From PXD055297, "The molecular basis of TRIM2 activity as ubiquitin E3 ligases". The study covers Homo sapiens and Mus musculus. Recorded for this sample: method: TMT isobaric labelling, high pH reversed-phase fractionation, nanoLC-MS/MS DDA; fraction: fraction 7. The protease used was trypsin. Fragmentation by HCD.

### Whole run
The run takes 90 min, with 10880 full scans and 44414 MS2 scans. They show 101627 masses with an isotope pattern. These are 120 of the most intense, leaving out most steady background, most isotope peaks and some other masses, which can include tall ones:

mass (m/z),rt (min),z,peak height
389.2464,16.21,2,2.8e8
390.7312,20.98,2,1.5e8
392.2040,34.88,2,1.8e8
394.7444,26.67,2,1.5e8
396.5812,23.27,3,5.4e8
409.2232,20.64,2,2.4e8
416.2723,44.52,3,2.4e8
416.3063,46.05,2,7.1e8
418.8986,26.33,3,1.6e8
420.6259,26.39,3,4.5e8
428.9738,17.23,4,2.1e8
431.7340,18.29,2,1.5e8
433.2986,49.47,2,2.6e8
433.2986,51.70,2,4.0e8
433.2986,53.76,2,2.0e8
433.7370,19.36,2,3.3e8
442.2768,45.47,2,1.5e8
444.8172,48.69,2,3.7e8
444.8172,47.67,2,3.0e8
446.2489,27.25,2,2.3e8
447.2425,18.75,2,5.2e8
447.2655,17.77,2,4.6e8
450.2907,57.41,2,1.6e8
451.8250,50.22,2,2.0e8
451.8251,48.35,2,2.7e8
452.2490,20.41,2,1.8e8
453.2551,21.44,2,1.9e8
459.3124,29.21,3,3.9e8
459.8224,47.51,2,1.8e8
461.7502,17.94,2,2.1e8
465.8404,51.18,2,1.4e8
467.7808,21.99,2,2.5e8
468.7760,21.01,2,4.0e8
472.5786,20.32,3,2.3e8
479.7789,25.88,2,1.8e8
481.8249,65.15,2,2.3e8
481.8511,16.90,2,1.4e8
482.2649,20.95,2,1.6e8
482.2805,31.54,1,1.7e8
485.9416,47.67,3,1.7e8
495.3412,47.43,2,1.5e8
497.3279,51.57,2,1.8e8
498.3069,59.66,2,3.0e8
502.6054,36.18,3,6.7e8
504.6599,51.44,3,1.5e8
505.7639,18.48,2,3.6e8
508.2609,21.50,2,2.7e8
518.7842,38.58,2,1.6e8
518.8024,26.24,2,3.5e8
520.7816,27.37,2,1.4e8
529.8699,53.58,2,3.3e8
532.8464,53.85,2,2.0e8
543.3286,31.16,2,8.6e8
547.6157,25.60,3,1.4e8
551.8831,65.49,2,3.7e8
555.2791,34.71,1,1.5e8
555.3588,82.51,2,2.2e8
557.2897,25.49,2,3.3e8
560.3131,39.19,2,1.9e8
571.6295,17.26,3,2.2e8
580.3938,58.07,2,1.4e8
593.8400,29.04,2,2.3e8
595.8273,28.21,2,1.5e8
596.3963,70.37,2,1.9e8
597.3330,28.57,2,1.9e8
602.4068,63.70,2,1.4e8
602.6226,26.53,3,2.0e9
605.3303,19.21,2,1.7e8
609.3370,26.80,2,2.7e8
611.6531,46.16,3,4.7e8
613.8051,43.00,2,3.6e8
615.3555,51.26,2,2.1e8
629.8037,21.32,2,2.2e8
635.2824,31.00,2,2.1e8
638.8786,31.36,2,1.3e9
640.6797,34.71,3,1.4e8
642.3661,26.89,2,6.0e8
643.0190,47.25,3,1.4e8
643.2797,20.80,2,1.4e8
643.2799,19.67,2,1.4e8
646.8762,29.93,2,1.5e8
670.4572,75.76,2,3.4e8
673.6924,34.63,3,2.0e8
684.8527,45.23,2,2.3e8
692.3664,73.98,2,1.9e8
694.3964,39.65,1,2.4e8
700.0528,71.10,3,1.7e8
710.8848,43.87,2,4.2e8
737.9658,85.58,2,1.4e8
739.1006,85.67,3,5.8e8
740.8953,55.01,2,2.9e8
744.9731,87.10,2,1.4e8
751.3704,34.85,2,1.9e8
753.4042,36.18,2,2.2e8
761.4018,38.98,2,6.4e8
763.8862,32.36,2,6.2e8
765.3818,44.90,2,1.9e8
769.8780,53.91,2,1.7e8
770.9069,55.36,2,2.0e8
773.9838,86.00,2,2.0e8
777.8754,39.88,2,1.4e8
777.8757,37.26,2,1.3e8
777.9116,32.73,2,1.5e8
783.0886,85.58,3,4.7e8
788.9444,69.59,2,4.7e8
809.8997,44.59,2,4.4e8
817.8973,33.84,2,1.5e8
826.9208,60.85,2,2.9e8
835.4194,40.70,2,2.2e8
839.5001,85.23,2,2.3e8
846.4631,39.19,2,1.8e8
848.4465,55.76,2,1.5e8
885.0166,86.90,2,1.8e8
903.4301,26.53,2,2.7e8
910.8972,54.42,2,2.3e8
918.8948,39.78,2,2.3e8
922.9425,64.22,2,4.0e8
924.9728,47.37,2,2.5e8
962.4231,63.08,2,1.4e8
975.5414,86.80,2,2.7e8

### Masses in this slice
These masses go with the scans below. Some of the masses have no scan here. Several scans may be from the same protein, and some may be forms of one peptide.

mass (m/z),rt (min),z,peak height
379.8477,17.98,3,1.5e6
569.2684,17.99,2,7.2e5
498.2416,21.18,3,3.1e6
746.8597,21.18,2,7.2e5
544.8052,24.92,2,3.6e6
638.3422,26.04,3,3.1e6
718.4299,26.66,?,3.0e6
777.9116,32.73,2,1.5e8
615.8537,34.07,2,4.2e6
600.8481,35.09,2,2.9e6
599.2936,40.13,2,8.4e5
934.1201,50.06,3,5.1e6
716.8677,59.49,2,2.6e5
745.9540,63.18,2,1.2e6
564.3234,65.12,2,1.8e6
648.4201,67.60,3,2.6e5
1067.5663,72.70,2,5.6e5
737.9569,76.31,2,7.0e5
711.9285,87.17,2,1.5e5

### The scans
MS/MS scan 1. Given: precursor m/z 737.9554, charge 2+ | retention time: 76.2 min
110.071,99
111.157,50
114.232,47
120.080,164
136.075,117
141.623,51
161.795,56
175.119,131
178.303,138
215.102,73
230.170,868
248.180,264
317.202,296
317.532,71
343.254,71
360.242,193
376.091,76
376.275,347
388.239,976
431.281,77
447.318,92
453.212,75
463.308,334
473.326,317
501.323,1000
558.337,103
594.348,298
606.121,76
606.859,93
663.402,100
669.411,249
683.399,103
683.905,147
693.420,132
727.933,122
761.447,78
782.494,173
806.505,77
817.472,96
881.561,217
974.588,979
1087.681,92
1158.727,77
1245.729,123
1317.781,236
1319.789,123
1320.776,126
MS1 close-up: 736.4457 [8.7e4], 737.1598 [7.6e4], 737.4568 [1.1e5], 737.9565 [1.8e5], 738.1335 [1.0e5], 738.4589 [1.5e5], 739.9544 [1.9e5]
First choice: (tmt)-SALPALVMSK(tmt)
Posterior probability: 99%
Protein: Large ribosomal subunit protein uL4 (Rpl4, Q9D8E6)
Identified fragments: tag ion = 230.170; b1 = 317.202; a2 = 360.242; y1 = 376.275; b2 = 388.239; y2 = 463.308; a3 = 473.326; b3 = 501.323; y3 = 594.348; b5 = 669.411; y4 = 693.420; b6 = 782.494; y5 = 806.505; b7 = 881.561; y7 = 974.588; y8 = 1087.681

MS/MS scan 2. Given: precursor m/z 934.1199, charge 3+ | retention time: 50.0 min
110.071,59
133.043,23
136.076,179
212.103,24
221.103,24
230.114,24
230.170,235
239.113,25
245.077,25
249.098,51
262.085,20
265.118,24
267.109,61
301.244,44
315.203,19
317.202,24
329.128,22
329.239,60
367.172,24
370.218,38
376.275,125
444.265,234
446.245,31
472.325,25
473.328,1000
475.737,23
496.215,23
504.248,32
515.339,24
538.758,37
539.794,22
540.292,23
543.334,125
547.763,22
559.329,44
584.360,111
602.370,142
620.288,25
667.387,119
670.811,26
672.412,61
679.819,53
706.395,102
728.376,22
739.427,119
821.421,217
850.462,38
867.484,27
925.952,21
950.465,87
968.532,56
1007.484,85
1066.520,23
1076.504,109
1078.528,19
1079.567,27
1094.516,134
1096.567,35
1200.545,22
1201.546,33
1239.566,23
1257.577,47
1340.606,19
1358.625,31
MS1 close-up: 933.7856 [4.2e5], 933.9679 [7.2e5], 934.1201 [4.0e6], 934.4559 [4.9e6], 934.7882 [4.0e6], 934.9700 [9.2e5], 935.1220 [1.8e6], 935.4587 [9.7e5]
First choice: (tmt)-VDVYDEGSYTC(cam)SVQTQHEPK(tmt)
Posterior probability: 99%
Protein: Limbic system-associated membrane protein (Lsamp, Q8BLK3)
Identified fragments: immonium H = 110.071; immonium C(cam) = 133.043; immonium Y = 136.076; internal QT-H2O = 212.103; internal QT = 230.114; tag ion = 230.170; internal HE-CO = 239.113; internal DE = 245.077; internal HE-H2O = 249.098; internal TC(cam) = 262.085; internal YT = 265.118; internal HE = 267.109; a1 = 301.244; b1 = 329.239; internal TQH = 367.172; y4(2+) = 370.218; y1 = 376.275; b2 = 444.265; y2 = 473.328; internal TQHE = 496.215; a3 = 515.339; y7-H2O(2+) = 539.794; y7-NH3(2+) = 540.292; b3 = 543.334; y3-H2O = 584.360; y3 = 602.370; b4 = 706.395; y4 = 739.427; b5 = 821.421; y5-NH3 = 850.462; y5 = 867.484; y14(2+) = 925.952; b6 = 950.465; y6 = 968.532; b7 = 1007.484; a8 = 1066.520; b8-H2O = 1076.504; y7-NH3 = 1079.567; b8 = 1094.516; b9-H2O = 1239.566; b9 = 1257.577; b10-H2O = 1340.606; b10 = 1358.625

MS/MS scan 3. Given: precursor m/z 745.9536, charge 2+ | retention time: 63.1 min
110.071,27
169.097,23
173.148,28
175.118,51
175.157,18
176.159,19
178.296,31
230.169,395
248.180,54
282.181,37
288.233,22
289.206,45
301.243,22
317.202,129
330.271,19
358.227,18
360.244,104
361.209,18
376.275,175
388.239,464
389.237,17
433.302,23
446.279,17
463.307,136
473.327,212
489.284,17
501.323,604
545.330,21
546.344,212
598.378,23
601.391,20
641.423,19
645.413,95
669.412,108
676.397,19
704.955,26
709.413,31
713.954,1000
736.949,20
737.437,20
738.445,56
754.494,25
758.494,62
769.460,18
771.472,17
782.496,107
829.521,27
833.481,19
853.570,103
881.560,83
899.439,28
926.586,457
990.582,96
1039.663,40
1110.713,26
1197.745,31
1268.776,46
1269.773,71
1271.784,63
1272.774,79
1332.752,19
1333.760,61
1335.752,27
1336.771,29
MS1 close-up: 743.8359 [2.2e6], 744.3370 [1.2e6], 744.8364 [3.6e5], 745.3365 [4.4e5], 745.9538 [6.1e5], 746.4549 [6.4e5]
Against scan 1, this peptide measures about 16.00 Da heavier. Recurring here: scan 1's b1, b2, b3, b5, b6, b7, y1 and y2. Moved by the same mass: that scan's y4 to 709.413, y7 to 990.582.
First choice: (tmt)-SALPALVM(ox)SK(tmt)
Posterior probability: 99%
Protein: Large ribosomal subunit protein uL4 (Rpl4, Q9D8E6)
Identified fragments: internal PA = 169.097; tag ion = 230.169; internal ALP = 282.181; a1 = 289.206; b1 = 317.202; a2 = 360.244; y1 = 376.275; b2 = 388.239; y2-NH3 = 446.279; y2 = 463.307; a3 = 473.327; b3 = 501.323; y3-CH4SO = 546.344; b4 = 598.378; y4-CH4SO = 645.413; b5 = 669.412; y4 = 709.413; precursor-CH4SO(2+) = 713.954; precursor-H2O(2+) = 736.949; precursor-NH3(2+) = 737.437; y5-CH4SO = 758.494; b6 = 782.496; a7 = 853.570; b7 = 881.560; y7-CH4SO = 926.586; y7 = 990.582; y8-CH4SO = 1039.663; y9-CH4SO = 1110.713

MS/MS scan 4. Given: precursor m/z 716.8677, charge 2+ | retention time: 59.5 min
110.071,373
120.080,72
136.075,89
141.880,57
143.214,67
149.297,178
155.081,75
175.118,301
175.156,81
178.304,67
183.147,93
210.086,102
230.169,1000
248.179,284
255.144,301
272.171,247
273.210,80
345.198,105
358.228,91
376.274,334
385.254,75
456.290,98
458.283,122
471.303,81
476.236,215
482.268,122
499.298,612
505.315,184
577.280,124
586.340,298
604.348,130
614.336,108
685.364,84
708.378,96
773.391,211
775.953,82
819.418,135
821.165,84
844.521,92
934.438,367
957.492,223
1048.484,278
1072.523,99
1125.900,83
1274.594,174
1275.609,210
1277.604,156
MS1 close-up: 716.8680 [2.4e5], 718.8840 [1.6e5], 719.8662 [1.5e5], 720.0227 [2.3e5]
First choice: (tmt)-MDTLEDNIPR
Posterior probability: 99%
Protein: Host cell factor 1 (Hcfc1, Q61191)
Identified fragments: y1 = 175.118; tag ion = 230.169; y2-NH3 = 255.144; y2 = 272.171; y3 = 385.254; b2 = 476.236; y4-NH3 = 482.268; y4 = 499.298; b3 = 577.280; b5 = 819.418; b6 = 934.438; y8 = 957.492; b7 = 1048.484; y9 = 1072.523

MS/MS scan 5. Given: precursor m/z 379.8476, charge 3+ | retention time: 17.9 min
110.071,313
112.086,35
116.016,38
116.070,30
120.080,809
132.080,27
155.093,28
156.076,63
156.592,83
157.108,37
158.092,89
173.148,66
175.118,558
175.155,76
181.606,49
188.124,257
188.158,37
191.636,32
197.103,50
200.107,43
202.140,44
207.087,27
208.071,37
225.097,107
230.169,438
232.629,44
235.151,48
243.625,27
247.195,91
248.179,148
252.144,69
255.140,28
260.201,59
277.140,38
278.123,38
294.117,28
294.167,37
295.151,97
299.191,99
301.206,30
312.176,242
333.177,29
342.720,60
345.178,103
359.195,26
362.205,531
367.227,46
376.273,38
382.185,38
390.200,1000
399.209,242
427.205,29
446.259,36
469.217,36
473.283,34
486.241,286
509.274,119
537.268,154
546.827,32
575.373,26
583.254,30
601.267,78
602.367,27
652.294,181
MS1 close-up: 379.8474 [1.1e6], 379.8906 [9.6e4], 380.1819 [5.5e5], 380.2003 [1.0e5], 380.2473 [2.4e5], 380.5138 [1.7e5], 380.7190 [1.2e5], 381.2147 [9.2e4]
First choice: (tmt)-C(cam)FDSSHR
Posterior probability: 99%
Protein: Ectonucleotide pyrophosphatase/phosphodiesterase family member 3 (Enpp3, Q6DYE8)
Identified fragments: immonium H = 110.071; immonium R-NH3 = 112.086; immonium F = 120.080; y2(2+) = 156.592; y1-H2O = 157.108; y1-NH3 = 158.092; y1 = 175.118; internal SH-CO = 197.103; y3(2+) = 200.107; internal SH-H2O = 207.087; internal SH = 225.097; tag ion = 230.169; y4(2+) = 243.625; y2-H2O = 294.167; y2-NH3 = 295.151; y2 = 312.176; a1 = 362.205; y3-NH3 = 382.185; b1 = 390.200; y3 = 399.209; y4-NH3 = 469.217; y4 = 486.241; a2 = 509.274; b2 = 537.268; y5-H2O = 583.254; y5 = 601.267; b3 = 652.294

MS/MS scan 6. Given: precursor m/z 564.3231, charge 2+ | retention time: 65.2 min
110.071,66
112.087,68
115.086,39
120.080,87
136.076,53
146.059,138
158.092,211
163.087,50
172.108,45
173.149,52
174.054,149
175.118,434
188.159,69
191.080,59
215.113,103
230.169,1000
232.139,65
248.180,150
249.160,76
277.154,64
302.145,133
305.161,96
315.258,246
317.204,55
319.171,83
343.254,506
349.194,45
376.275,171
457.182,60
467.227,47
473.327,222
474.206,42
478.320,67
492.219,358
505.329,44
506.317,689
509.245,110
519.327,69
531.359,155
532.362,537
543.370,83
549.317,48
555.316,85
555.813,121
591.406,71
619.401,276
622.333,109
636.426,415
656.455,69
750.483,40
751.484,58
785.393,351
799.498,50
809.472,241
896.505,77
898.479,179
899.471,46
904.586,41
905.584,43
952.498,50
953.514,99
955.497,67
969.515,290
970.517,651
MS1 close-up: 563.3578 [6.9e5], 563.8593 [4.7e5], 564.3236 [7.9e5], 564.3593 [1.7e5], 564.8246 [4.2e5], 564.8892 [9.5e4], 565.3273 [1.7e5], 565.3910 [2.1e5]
First choice: (tmt)-LYIW(kyn)SGR
Posterior probability: 90%
Protein: Host cell factor 1 (Hcfc1, Q61191)
Identified fragments: immonium R-NH3 = 112.087; immonium Y = 136.076; y1-NH3 = 158.092; y1 = 175.118; y2-NH3 = 215.113; tag ion = 230.169; y2 = 232.139; internal YI-CO = 249.160; internal YI = 277.154; y3-NH3 = 302.145; a1 = 315.258; y3 = 319.171; b1 = 343.254; internal YIW(kyn) = 467.227; a2 = 478.320; y4-NH3 = 492.219; b2 = 506.317; y4 = 509.245; precursor-H2O(2+) = 555.316; precursor-NH3(2+) = 555.813; a3 = 591.406; b3 = 619.401; y5 = 622.333; y6 = 785.393; b4 = 809.472; b5 = 896.505

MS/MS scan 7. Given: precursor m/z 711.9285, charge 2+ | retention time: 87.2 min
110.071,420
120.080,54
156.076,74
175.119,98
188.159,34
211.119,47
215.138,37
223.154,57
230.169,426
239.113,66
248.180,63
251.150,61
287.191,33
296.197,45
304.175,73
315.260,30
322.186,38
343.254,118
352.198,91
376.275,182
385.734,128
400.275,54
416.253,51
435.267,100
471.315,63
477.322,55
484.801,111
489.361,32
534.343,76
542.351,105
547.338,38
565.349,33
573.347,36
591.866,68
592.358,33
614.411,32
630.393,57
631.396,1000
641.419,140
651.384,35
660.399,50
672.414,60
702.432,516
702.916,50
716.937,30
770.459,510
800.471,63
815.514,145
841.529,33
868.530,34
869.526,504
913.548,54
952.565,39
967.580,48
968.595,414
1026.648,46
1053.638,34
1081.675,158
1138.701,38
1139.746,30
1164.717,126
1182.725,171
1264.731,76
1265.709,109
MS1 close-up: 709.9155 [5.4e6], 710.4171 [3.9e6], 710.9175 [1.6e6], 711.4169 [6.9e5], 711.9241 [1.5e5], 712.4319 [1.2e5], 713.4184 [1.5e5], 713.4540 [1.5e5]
First choice: unknown

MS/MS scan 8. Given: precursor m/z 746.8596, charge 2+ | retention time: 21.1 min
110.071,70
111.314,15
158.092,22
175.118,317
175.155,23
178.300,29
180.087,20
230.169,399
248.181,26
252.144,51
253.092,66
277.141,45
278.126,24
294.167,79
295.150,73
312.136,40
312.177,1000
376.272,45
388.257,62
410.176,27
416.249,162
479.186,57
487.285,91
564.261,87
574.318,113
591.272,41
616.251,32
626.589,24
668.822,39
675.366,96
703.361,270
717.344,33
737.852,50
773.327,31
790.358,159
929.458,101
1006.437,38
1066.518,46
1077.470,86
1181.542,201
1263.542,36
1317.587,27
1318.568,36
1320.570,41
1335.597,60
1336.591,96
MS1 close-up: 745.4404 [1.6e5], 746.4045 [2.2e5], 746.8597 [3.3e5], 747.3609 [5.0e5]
First choice: (tmt)-WASEPEHDHR
Posterior probability: 99%
Protein: Cytochrome c1, heme protein, mitochondrial (Cyc1, Q9D0M3)
Identified fragments: immonium H = 110.071; y1-NH3 = 158.092; y1 = 175.118; tag ion = 230.169; internal HD = 253.092; y2-H2O = 294.167; y2-NH3 = 295.150; y2 = 312.177; a1 = 388.257; y3-NH3 = 410.176; b1 = 416.249; internal PEHD = 479.186; b2 = 487.285; y4 = 564.261; b3 = 574.318; b8(2+) = 591.272; internal PEHDH = 616.251; a4 = 675.366; b4 = 703.361; precursor-H2O(2+) = 737.852; y6-NH3 = 773.327; y6 = 790.358; b6 = 929.458; y8 = 1006.437; b7 = 1066.518; y9 = 1077.470; b8 = 1181.542

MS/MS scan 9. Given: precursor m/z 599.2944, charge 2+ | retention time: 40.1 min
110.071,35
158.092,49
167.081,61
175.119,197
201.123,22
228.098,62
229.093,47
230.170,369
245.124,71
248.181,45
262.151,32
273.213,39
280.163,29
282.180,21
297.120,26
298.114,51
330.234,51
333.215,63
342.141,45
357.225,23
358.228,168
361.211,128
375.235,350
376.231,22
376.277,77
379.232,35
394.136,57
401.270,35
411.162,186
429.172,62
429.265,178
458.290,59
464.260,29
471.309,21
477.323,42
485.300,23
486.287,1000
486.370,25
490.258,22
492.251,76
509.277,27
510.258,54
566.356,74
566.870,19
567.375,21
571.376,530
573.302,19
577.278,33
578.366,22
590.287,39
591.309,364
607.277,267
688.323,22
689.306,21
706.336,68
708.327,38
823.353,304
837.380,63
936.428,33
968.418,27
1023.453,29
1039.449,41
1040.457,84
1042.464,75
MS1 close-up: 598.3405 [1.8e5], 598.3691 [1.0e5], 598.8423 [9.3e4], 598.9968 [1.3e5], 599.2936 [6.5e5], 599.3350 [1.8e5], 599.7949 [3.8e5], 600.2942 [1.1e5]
First choice: (tmt)-MMN(deam)TDLSR
Posterior probability: 99%
Protein: Large ribosomal subunit protein uL4 (Rpl4, Q9D8E6)
Identified fragments: y1-NH3 = 158.092; y1 = 175.119; tag ion = 230.170; y2-NH3 = 245.124; y2 = 262.151; a1 = 333.215; y3-H2O = 357.225; b1 = 361.211; y3 = 375.235; a2 = 464.260; y4 = 490.258; b2 = 492.251; y5-H2O = 573.302; precursor-H2O(2+) = 590.287; y5 = 591.309; b3 = 607.277; y6-H2O = 688.323; y6-NH3 = 689.306; y6 = 706.336; b4 = 708.327; b5 = 823.353; y7 = 837.380; b6 = 936.428

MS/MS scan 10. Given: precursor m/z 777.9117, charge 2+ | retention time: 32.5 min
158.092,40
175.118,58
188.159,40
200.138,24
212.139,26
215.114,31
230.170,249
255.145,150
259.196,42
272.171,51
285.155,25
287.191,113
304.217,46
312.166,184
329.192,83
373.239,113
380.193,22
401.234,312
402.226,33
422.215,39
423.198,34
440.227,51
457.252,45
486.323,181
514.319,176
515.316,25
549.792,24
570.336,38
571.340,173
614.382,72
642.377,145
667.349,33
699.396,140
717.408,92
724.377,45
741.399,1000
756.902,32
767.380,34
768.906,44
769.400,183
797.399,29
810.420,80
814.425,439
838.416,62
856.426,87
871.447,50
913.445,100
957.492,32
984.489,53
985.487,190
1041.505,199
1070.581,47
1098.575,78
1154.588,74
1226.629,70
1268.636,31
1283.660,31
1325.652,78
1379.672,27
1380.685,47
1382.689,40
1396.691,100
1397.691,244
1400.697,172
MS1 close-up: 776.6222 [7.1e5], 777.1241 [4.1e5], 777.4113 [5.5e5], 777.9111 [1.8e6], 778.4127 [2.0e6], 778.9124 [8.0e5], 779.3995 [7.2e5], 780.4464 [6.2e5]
First choice: (tmt)-GGGLGQGVQDGAGPR
Posterior probability: 70%
Other possibilities: (tmt)-GGGLGQGVQGDAGPR, 5%
Two adjacent residues could be the other way round.
Identified fragments, taking the likeliest candidate: y1-NH3 = 158.092; y1 = 175.118; tag ion = 230.170; y2-NH3 = 255.145; a1 = 259.196; y2 = 272.171; internal QGV = 285.155; b1 = 287.191; y3-NH3 = 312.166; y3 = 329.192; a3 = 373.239; b3 = 401.234; y5-NH3 = 440.227; y5 = 457.252; a4 = 486.323; b4 = 514.319; b5 = 571.340; b6 = 699.396; precursor-H2O(2+) = 768.906; precursor-NH3(2+) = 769.400; y9-H2O = 838.416; y9 = 856.426; y10 = 984.489; y11 = 1041.505; a10 = 1070.581; b10 = 1098.575; y12 = 1154.588; b12 = 1226.629; y14 = 1268.636; b13 = 1283.660

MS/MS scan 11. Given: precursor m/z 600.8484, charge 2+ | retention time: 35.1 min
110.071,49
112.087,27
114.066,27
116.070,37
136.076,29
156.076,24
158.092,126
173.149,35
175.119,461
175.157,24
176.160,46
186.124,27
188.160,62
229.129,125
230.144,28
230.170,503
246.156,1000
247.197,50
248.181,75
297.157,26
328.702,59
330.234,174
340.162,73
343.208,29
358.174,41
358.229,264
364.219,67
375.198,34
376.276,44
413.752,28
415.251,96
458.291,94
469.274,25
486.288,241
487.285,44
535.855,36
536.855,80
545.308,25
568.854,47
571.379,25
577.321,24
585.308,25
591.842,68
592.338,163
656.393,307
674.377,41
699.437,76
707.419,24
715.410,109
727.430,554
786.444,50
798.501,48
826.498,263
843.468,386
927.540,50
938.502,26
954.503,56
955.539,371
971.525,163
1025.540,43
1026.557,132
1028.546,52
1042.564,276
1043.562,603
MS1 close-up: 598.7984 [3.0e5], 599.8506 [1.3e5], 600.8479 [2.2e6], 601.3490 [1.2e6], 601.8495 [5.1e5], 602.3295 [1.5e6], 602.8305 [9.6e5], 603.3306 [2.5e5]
First choice: (tmt)-QGALGAVEAR
Posterior probability: 99%
Protein: Zinc finger CCCH-type antiviral protein 1-like (Zc3hav1l, Q8BFR1)
Identified fragments: immonium R-NH3 = 112.087; y1-NH3 = 158.092; y1 = 175.119; y2-NH3 = 229.129; tag ion = 230.170; y2 = 246.156; a1 = 330.234; y3-NH3 = 358.174; b1 = 358.229; y3 = 375.198; b2 = 415.251; a3 = 458.291; b3 = 486.288; y5 = 545.308; precursor-H2O(2+) = 591.842; precursor-NH3(2+) = 592.338; b5 = 656.393; a6 = 699.437; y7 = 715.410; b6 = 727.430; y8 = 786.444; a7 = 798.501; b7 = 826.498; y9 = 843.468; a8 = 927.540; b8 = 955.539

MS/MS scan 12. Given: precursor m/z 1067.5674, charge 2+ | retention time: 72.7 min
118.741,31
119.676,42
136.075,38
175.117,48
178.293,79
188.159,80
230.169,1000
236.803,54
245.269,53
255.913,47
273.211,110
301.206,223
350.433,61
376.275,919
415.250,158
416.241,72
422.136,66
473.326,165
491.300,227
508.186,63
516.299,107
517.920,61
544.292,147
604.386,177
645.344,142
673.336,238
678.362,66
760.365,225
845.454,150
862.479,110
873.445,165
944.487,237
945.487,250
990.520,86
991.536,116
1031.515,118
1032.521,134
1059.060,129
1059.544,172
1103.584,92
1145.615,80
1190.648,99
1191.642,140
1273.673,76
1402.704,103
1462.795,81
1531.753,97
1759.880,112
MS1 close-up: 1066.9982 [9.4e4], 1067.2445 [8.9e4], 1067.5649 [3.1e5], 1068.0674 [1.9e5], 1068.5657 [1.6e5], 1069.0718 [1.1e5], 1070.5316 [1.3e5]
First choice: (tmt)-ANEESLASLQEEIDK(tmt)
Posterior probability: 99%
Protein: Centromere protein Q (Cenpq, Q9CPQ5)
Identified fragments: tag ion = 230.169; a1 = 273.211; b1 = 301.206; y1 = 376.275; b2 = 415.250; y2 = 491.300; a3 = 516.299; b3 = 544.292; y3 = 604.386; b4 = 673.336; b5 = 760.365; y5-NH3 = 845.454; y5 = 862.479; b6 = 873.445; b7 = 944.487; b7 M+1 = 945.487; y6 = 990.520; b8 = 1031.515; b8 M+1 = 1032.521; precursor-NH3(2+) = 1059.060; y8 = 1190.648; y8 M+1 = 1191.642

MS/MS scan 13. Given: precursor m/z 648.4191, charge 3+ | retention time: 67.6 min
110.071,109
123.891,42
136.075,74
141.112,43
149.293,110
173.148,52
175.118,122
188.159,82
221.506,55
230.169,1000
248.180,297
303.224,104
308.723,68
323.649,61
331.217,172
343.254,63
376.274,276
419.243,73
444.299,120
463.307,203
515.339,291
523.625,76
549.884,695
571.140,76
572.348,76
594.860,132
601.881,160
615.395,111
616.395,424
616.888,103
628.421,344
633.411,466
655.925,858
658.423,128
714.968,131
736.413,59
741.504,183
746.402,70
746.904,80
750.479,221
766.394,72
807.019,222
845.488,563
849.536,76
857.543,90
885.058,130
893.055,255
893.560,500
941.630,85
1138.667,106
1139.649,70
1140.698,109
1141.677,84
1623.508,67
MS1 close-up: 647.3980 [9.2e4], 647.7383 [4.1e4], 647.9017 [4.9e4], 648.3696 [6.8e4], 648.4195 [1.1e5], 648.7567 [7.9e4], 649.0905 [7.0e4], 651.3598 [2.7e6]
First choice: (tmt)-TLALIK(tmt)PDAVSK(tmt)
Posterior probability: 99%
Protein: Nucleoside diphosphate kinase homolog 7 (Nme7, Q9QXL8)
Identified fragments: tag ion = 230.169; a1 = 303.224; b1 = 331.217; y1 = 376.274; b2 = 444.299; y2 = 463.307; b3 = 515.339; b6(2+) = 549.884; y7(2+) = 601.881; y4-H2O = 615.395; b4 = 628.421; y4 = 633.411; b8(2+) = 655.925; y8(2+) = 658.423; b5 = 741.504; y10(2+) = 750.479; y11(2+) = 807.019; y6 = 845.488

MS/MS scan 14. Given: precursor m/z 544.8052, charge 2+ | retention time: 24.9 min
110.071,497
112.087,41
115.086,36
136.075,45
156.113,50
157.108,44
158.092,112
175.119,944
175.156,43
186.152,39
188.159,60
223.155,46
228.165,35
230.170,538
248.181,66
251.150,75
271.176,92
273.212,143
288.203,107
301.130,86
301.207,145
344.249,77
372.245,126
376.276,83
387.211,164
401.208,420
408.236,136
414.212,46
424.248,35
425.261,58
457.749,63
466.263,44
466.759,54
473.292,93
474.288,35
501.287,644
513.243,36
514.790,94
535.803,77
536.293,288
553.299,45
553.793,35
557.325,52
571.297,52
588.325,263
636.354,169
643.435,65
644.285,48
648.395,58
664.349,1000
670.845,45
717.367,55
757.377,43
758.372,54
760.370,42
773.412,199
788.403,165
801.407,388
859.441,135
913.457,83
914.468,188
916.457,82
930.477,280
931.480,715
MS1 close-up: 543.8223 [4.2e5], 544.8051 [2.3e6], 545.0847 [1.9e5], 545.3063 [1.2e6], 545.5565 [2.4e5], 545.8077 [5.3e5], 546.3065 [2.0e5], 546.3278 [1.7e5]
First choice: (tmt)-AAEYHLR
Posterior probability: 99%
Protein: G-protein-signaling modulator 1 (Gpsm1, Q6IR34)
Identified fragments: immonium H = 110.071; immonium R-NH3 = 112.087; immonium Y = 136.075; y1-H2O = 157.108; y1-NH3 = 158.092; y1 = 175.119; internal HL-CO = 223.155; tag ion = 230.170; internal HL = 251.150; y2-NH3 = 271.176; a1 = 273.212; y2 = 288.203; internal YH = 301.130; b1 = 301.207; a2 = 344.249; b2 = 372.245; b5(2+) = 401.208; y3-NH3 = 408.236; internal YHL = 414.212; y3 = 425.261; b6(2+) = 457.749; a3 = 473.292; b3 = 501.287; precursor-H2O(2+) = 535.803; precursor-NH3(2+) = 536.293; y4-NH3 = 571.297; y4 = 588.325; a4 = 636.354; b4 = 664.349; y5 = 717.367; a5 = 773.412; y6 = 788.403; b5 = 801.407

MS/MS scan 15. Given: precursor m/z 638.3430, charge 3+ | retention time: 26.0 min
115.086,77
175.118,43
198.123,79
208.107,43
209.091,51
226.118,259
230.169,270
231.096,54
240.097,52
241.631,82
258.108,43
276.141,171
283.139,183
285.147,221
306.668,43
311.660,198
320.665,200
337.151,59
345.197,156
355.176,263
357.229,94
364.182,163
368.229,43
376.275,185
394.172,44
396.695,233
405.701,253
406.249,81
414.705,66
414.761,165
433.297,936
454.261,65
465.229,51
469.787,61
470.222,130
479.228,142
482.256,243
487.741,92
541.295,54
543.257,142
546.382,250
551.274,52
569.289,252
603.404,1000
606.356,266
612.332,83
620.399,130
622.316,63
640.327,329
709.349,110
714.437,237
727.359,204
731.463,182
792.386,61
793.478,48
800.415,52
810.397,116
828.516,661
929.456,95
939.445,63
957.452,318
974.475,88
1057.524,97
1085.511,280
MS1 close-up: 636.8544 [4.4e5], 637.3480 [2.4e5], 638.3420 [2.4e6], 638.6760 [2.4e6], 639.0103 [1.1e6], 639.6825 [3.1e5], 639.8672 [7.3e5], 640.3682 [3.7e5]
First choice: (tmt)-DHSASTEQPQGLGK(tmt)
Posterior probability: 99%
Protein: Zinc finger CCCH-type antiviral protein 1-like (Zc3hav1l, Q8BFR1)
Identified fragments: internal QP-CO = 198.123; internal QP = 226.118; tag ion = 230.169; internal TE = 231.096; internal EQ-H2O = 240.097; b2(2+) = 241.631; internal EQ = 258.108; b3-H2O(2+) = 276.141; internal PQG = 283.139; b3(2+) = 285.147; b4-H2O(2+) = 311.660; b4(2+) = 320.665; b1 = 345.197; b5-H2O(2+) = 355.176; b5(2+) = 364.182; y1 = 376.275; b6-H2O(2+) = 405.701; y6-NH3(2+) = 406.249; b6(2+) = 414.705; y6(2+) = 414.761; y2 = 433.297; a2 = 454.261; b7-H2O(2+) = 470.222; b7(2+) = 479.228; b2 = 482.256; a3 = 541.295; b8(2+) = 543.257; y3 = 546.382; b3-H2O = 551.274; b3 = 569.289; y4 = 603.404; a4 = 612.332; b4-H2O = 622.316; b4 = 640.327; b5-H2O = 709.349; y5-NH3 = 714.437; b5 = 727.359; y5 = 731.463; b6-H2O = 810.397; y6 = 828.516; a7 = 929.456; b7-H2O = 939.445; b7 = 957.452; b8 = 1085.511

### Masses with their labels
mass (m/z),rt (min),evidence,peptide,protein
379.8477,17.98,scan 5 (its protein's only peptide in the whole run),(tmt)-C(cam)FDSSHR,Enpp3 (rests on one peptide)
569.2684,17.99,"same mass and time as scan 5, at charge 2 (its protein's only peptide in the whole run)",(tmt)-C(cam)FDSSHR,Enpp3 (rests on one peptide)
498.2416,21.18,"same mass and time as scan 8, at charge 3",(tmt)-WASEPEHDHR,Cyc1
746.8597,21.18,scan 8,(tmt)-WASEPEHDHR,Cyc1
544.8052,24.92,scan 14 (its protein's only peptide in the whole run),(tmt)-AAEYHLR,Gpsm1 (rests on one peptide)
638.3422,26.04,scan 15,(tmt)-DHSASTEQPQGLGK(tmt),Zc3hav1l
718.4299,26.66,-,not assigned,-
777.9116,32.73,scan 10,(tmt)-GGGLGQGVQDGAGPR (uncertain),-
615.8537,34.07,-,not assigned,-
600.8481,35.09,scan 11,(tmt)-QGALGAVEAR,Zc3hav1l
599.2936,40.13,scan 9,(tmt)-MMN(deam)TDLSR,Rpl4
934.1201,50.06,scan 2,(tmt)-VDVYDEGSYTC(cam)SVQTQHEPK(tmt),Lsamp
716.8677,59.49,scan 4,(tmt)-MDTLEDNIPR,Hcfc1
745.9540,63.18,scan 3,(tmt)-SALPALVM(ox)SK(tmt),Rpl4
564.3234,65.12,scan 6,(tmt)-LYIW(kyn)SGR,Hcfc1
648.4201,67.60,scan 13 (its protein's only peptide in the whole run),(tmt)-TLALIK(tmt)PDAVSK(tmt),Nme7 (rests on one peptide)
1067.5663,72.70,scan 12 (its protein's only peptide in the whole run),(tmt)-ANEESLASLQEEIDK(tmt),Cenpq (rests on one peptide)
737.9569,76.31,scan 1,(tmt)-SALPALVMSK(tmt),Rpl4
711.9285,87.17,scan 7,not assigned,-

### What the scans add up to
- Scans 1, 3 and 9: 2 peptides of Large ribosomal subunit protein uL4 (Rpl4, Q9D8E6). These scans cover residues 131-140 and 284-291 of its 419 residues.
- Scans 4 and 6: 2 peptides of Host cell factor 1 (Hcfc1, Q61191). These scans cover residues 311-320 and 334-340 of its 2045 residues.
- Scans 11 and 15: 2 peptides of Zinc finger CCCH-type antiviral protein 1-like (Zc3hav1l, Q8BFR1). These scans cover residues 259-282 of its 296 residues.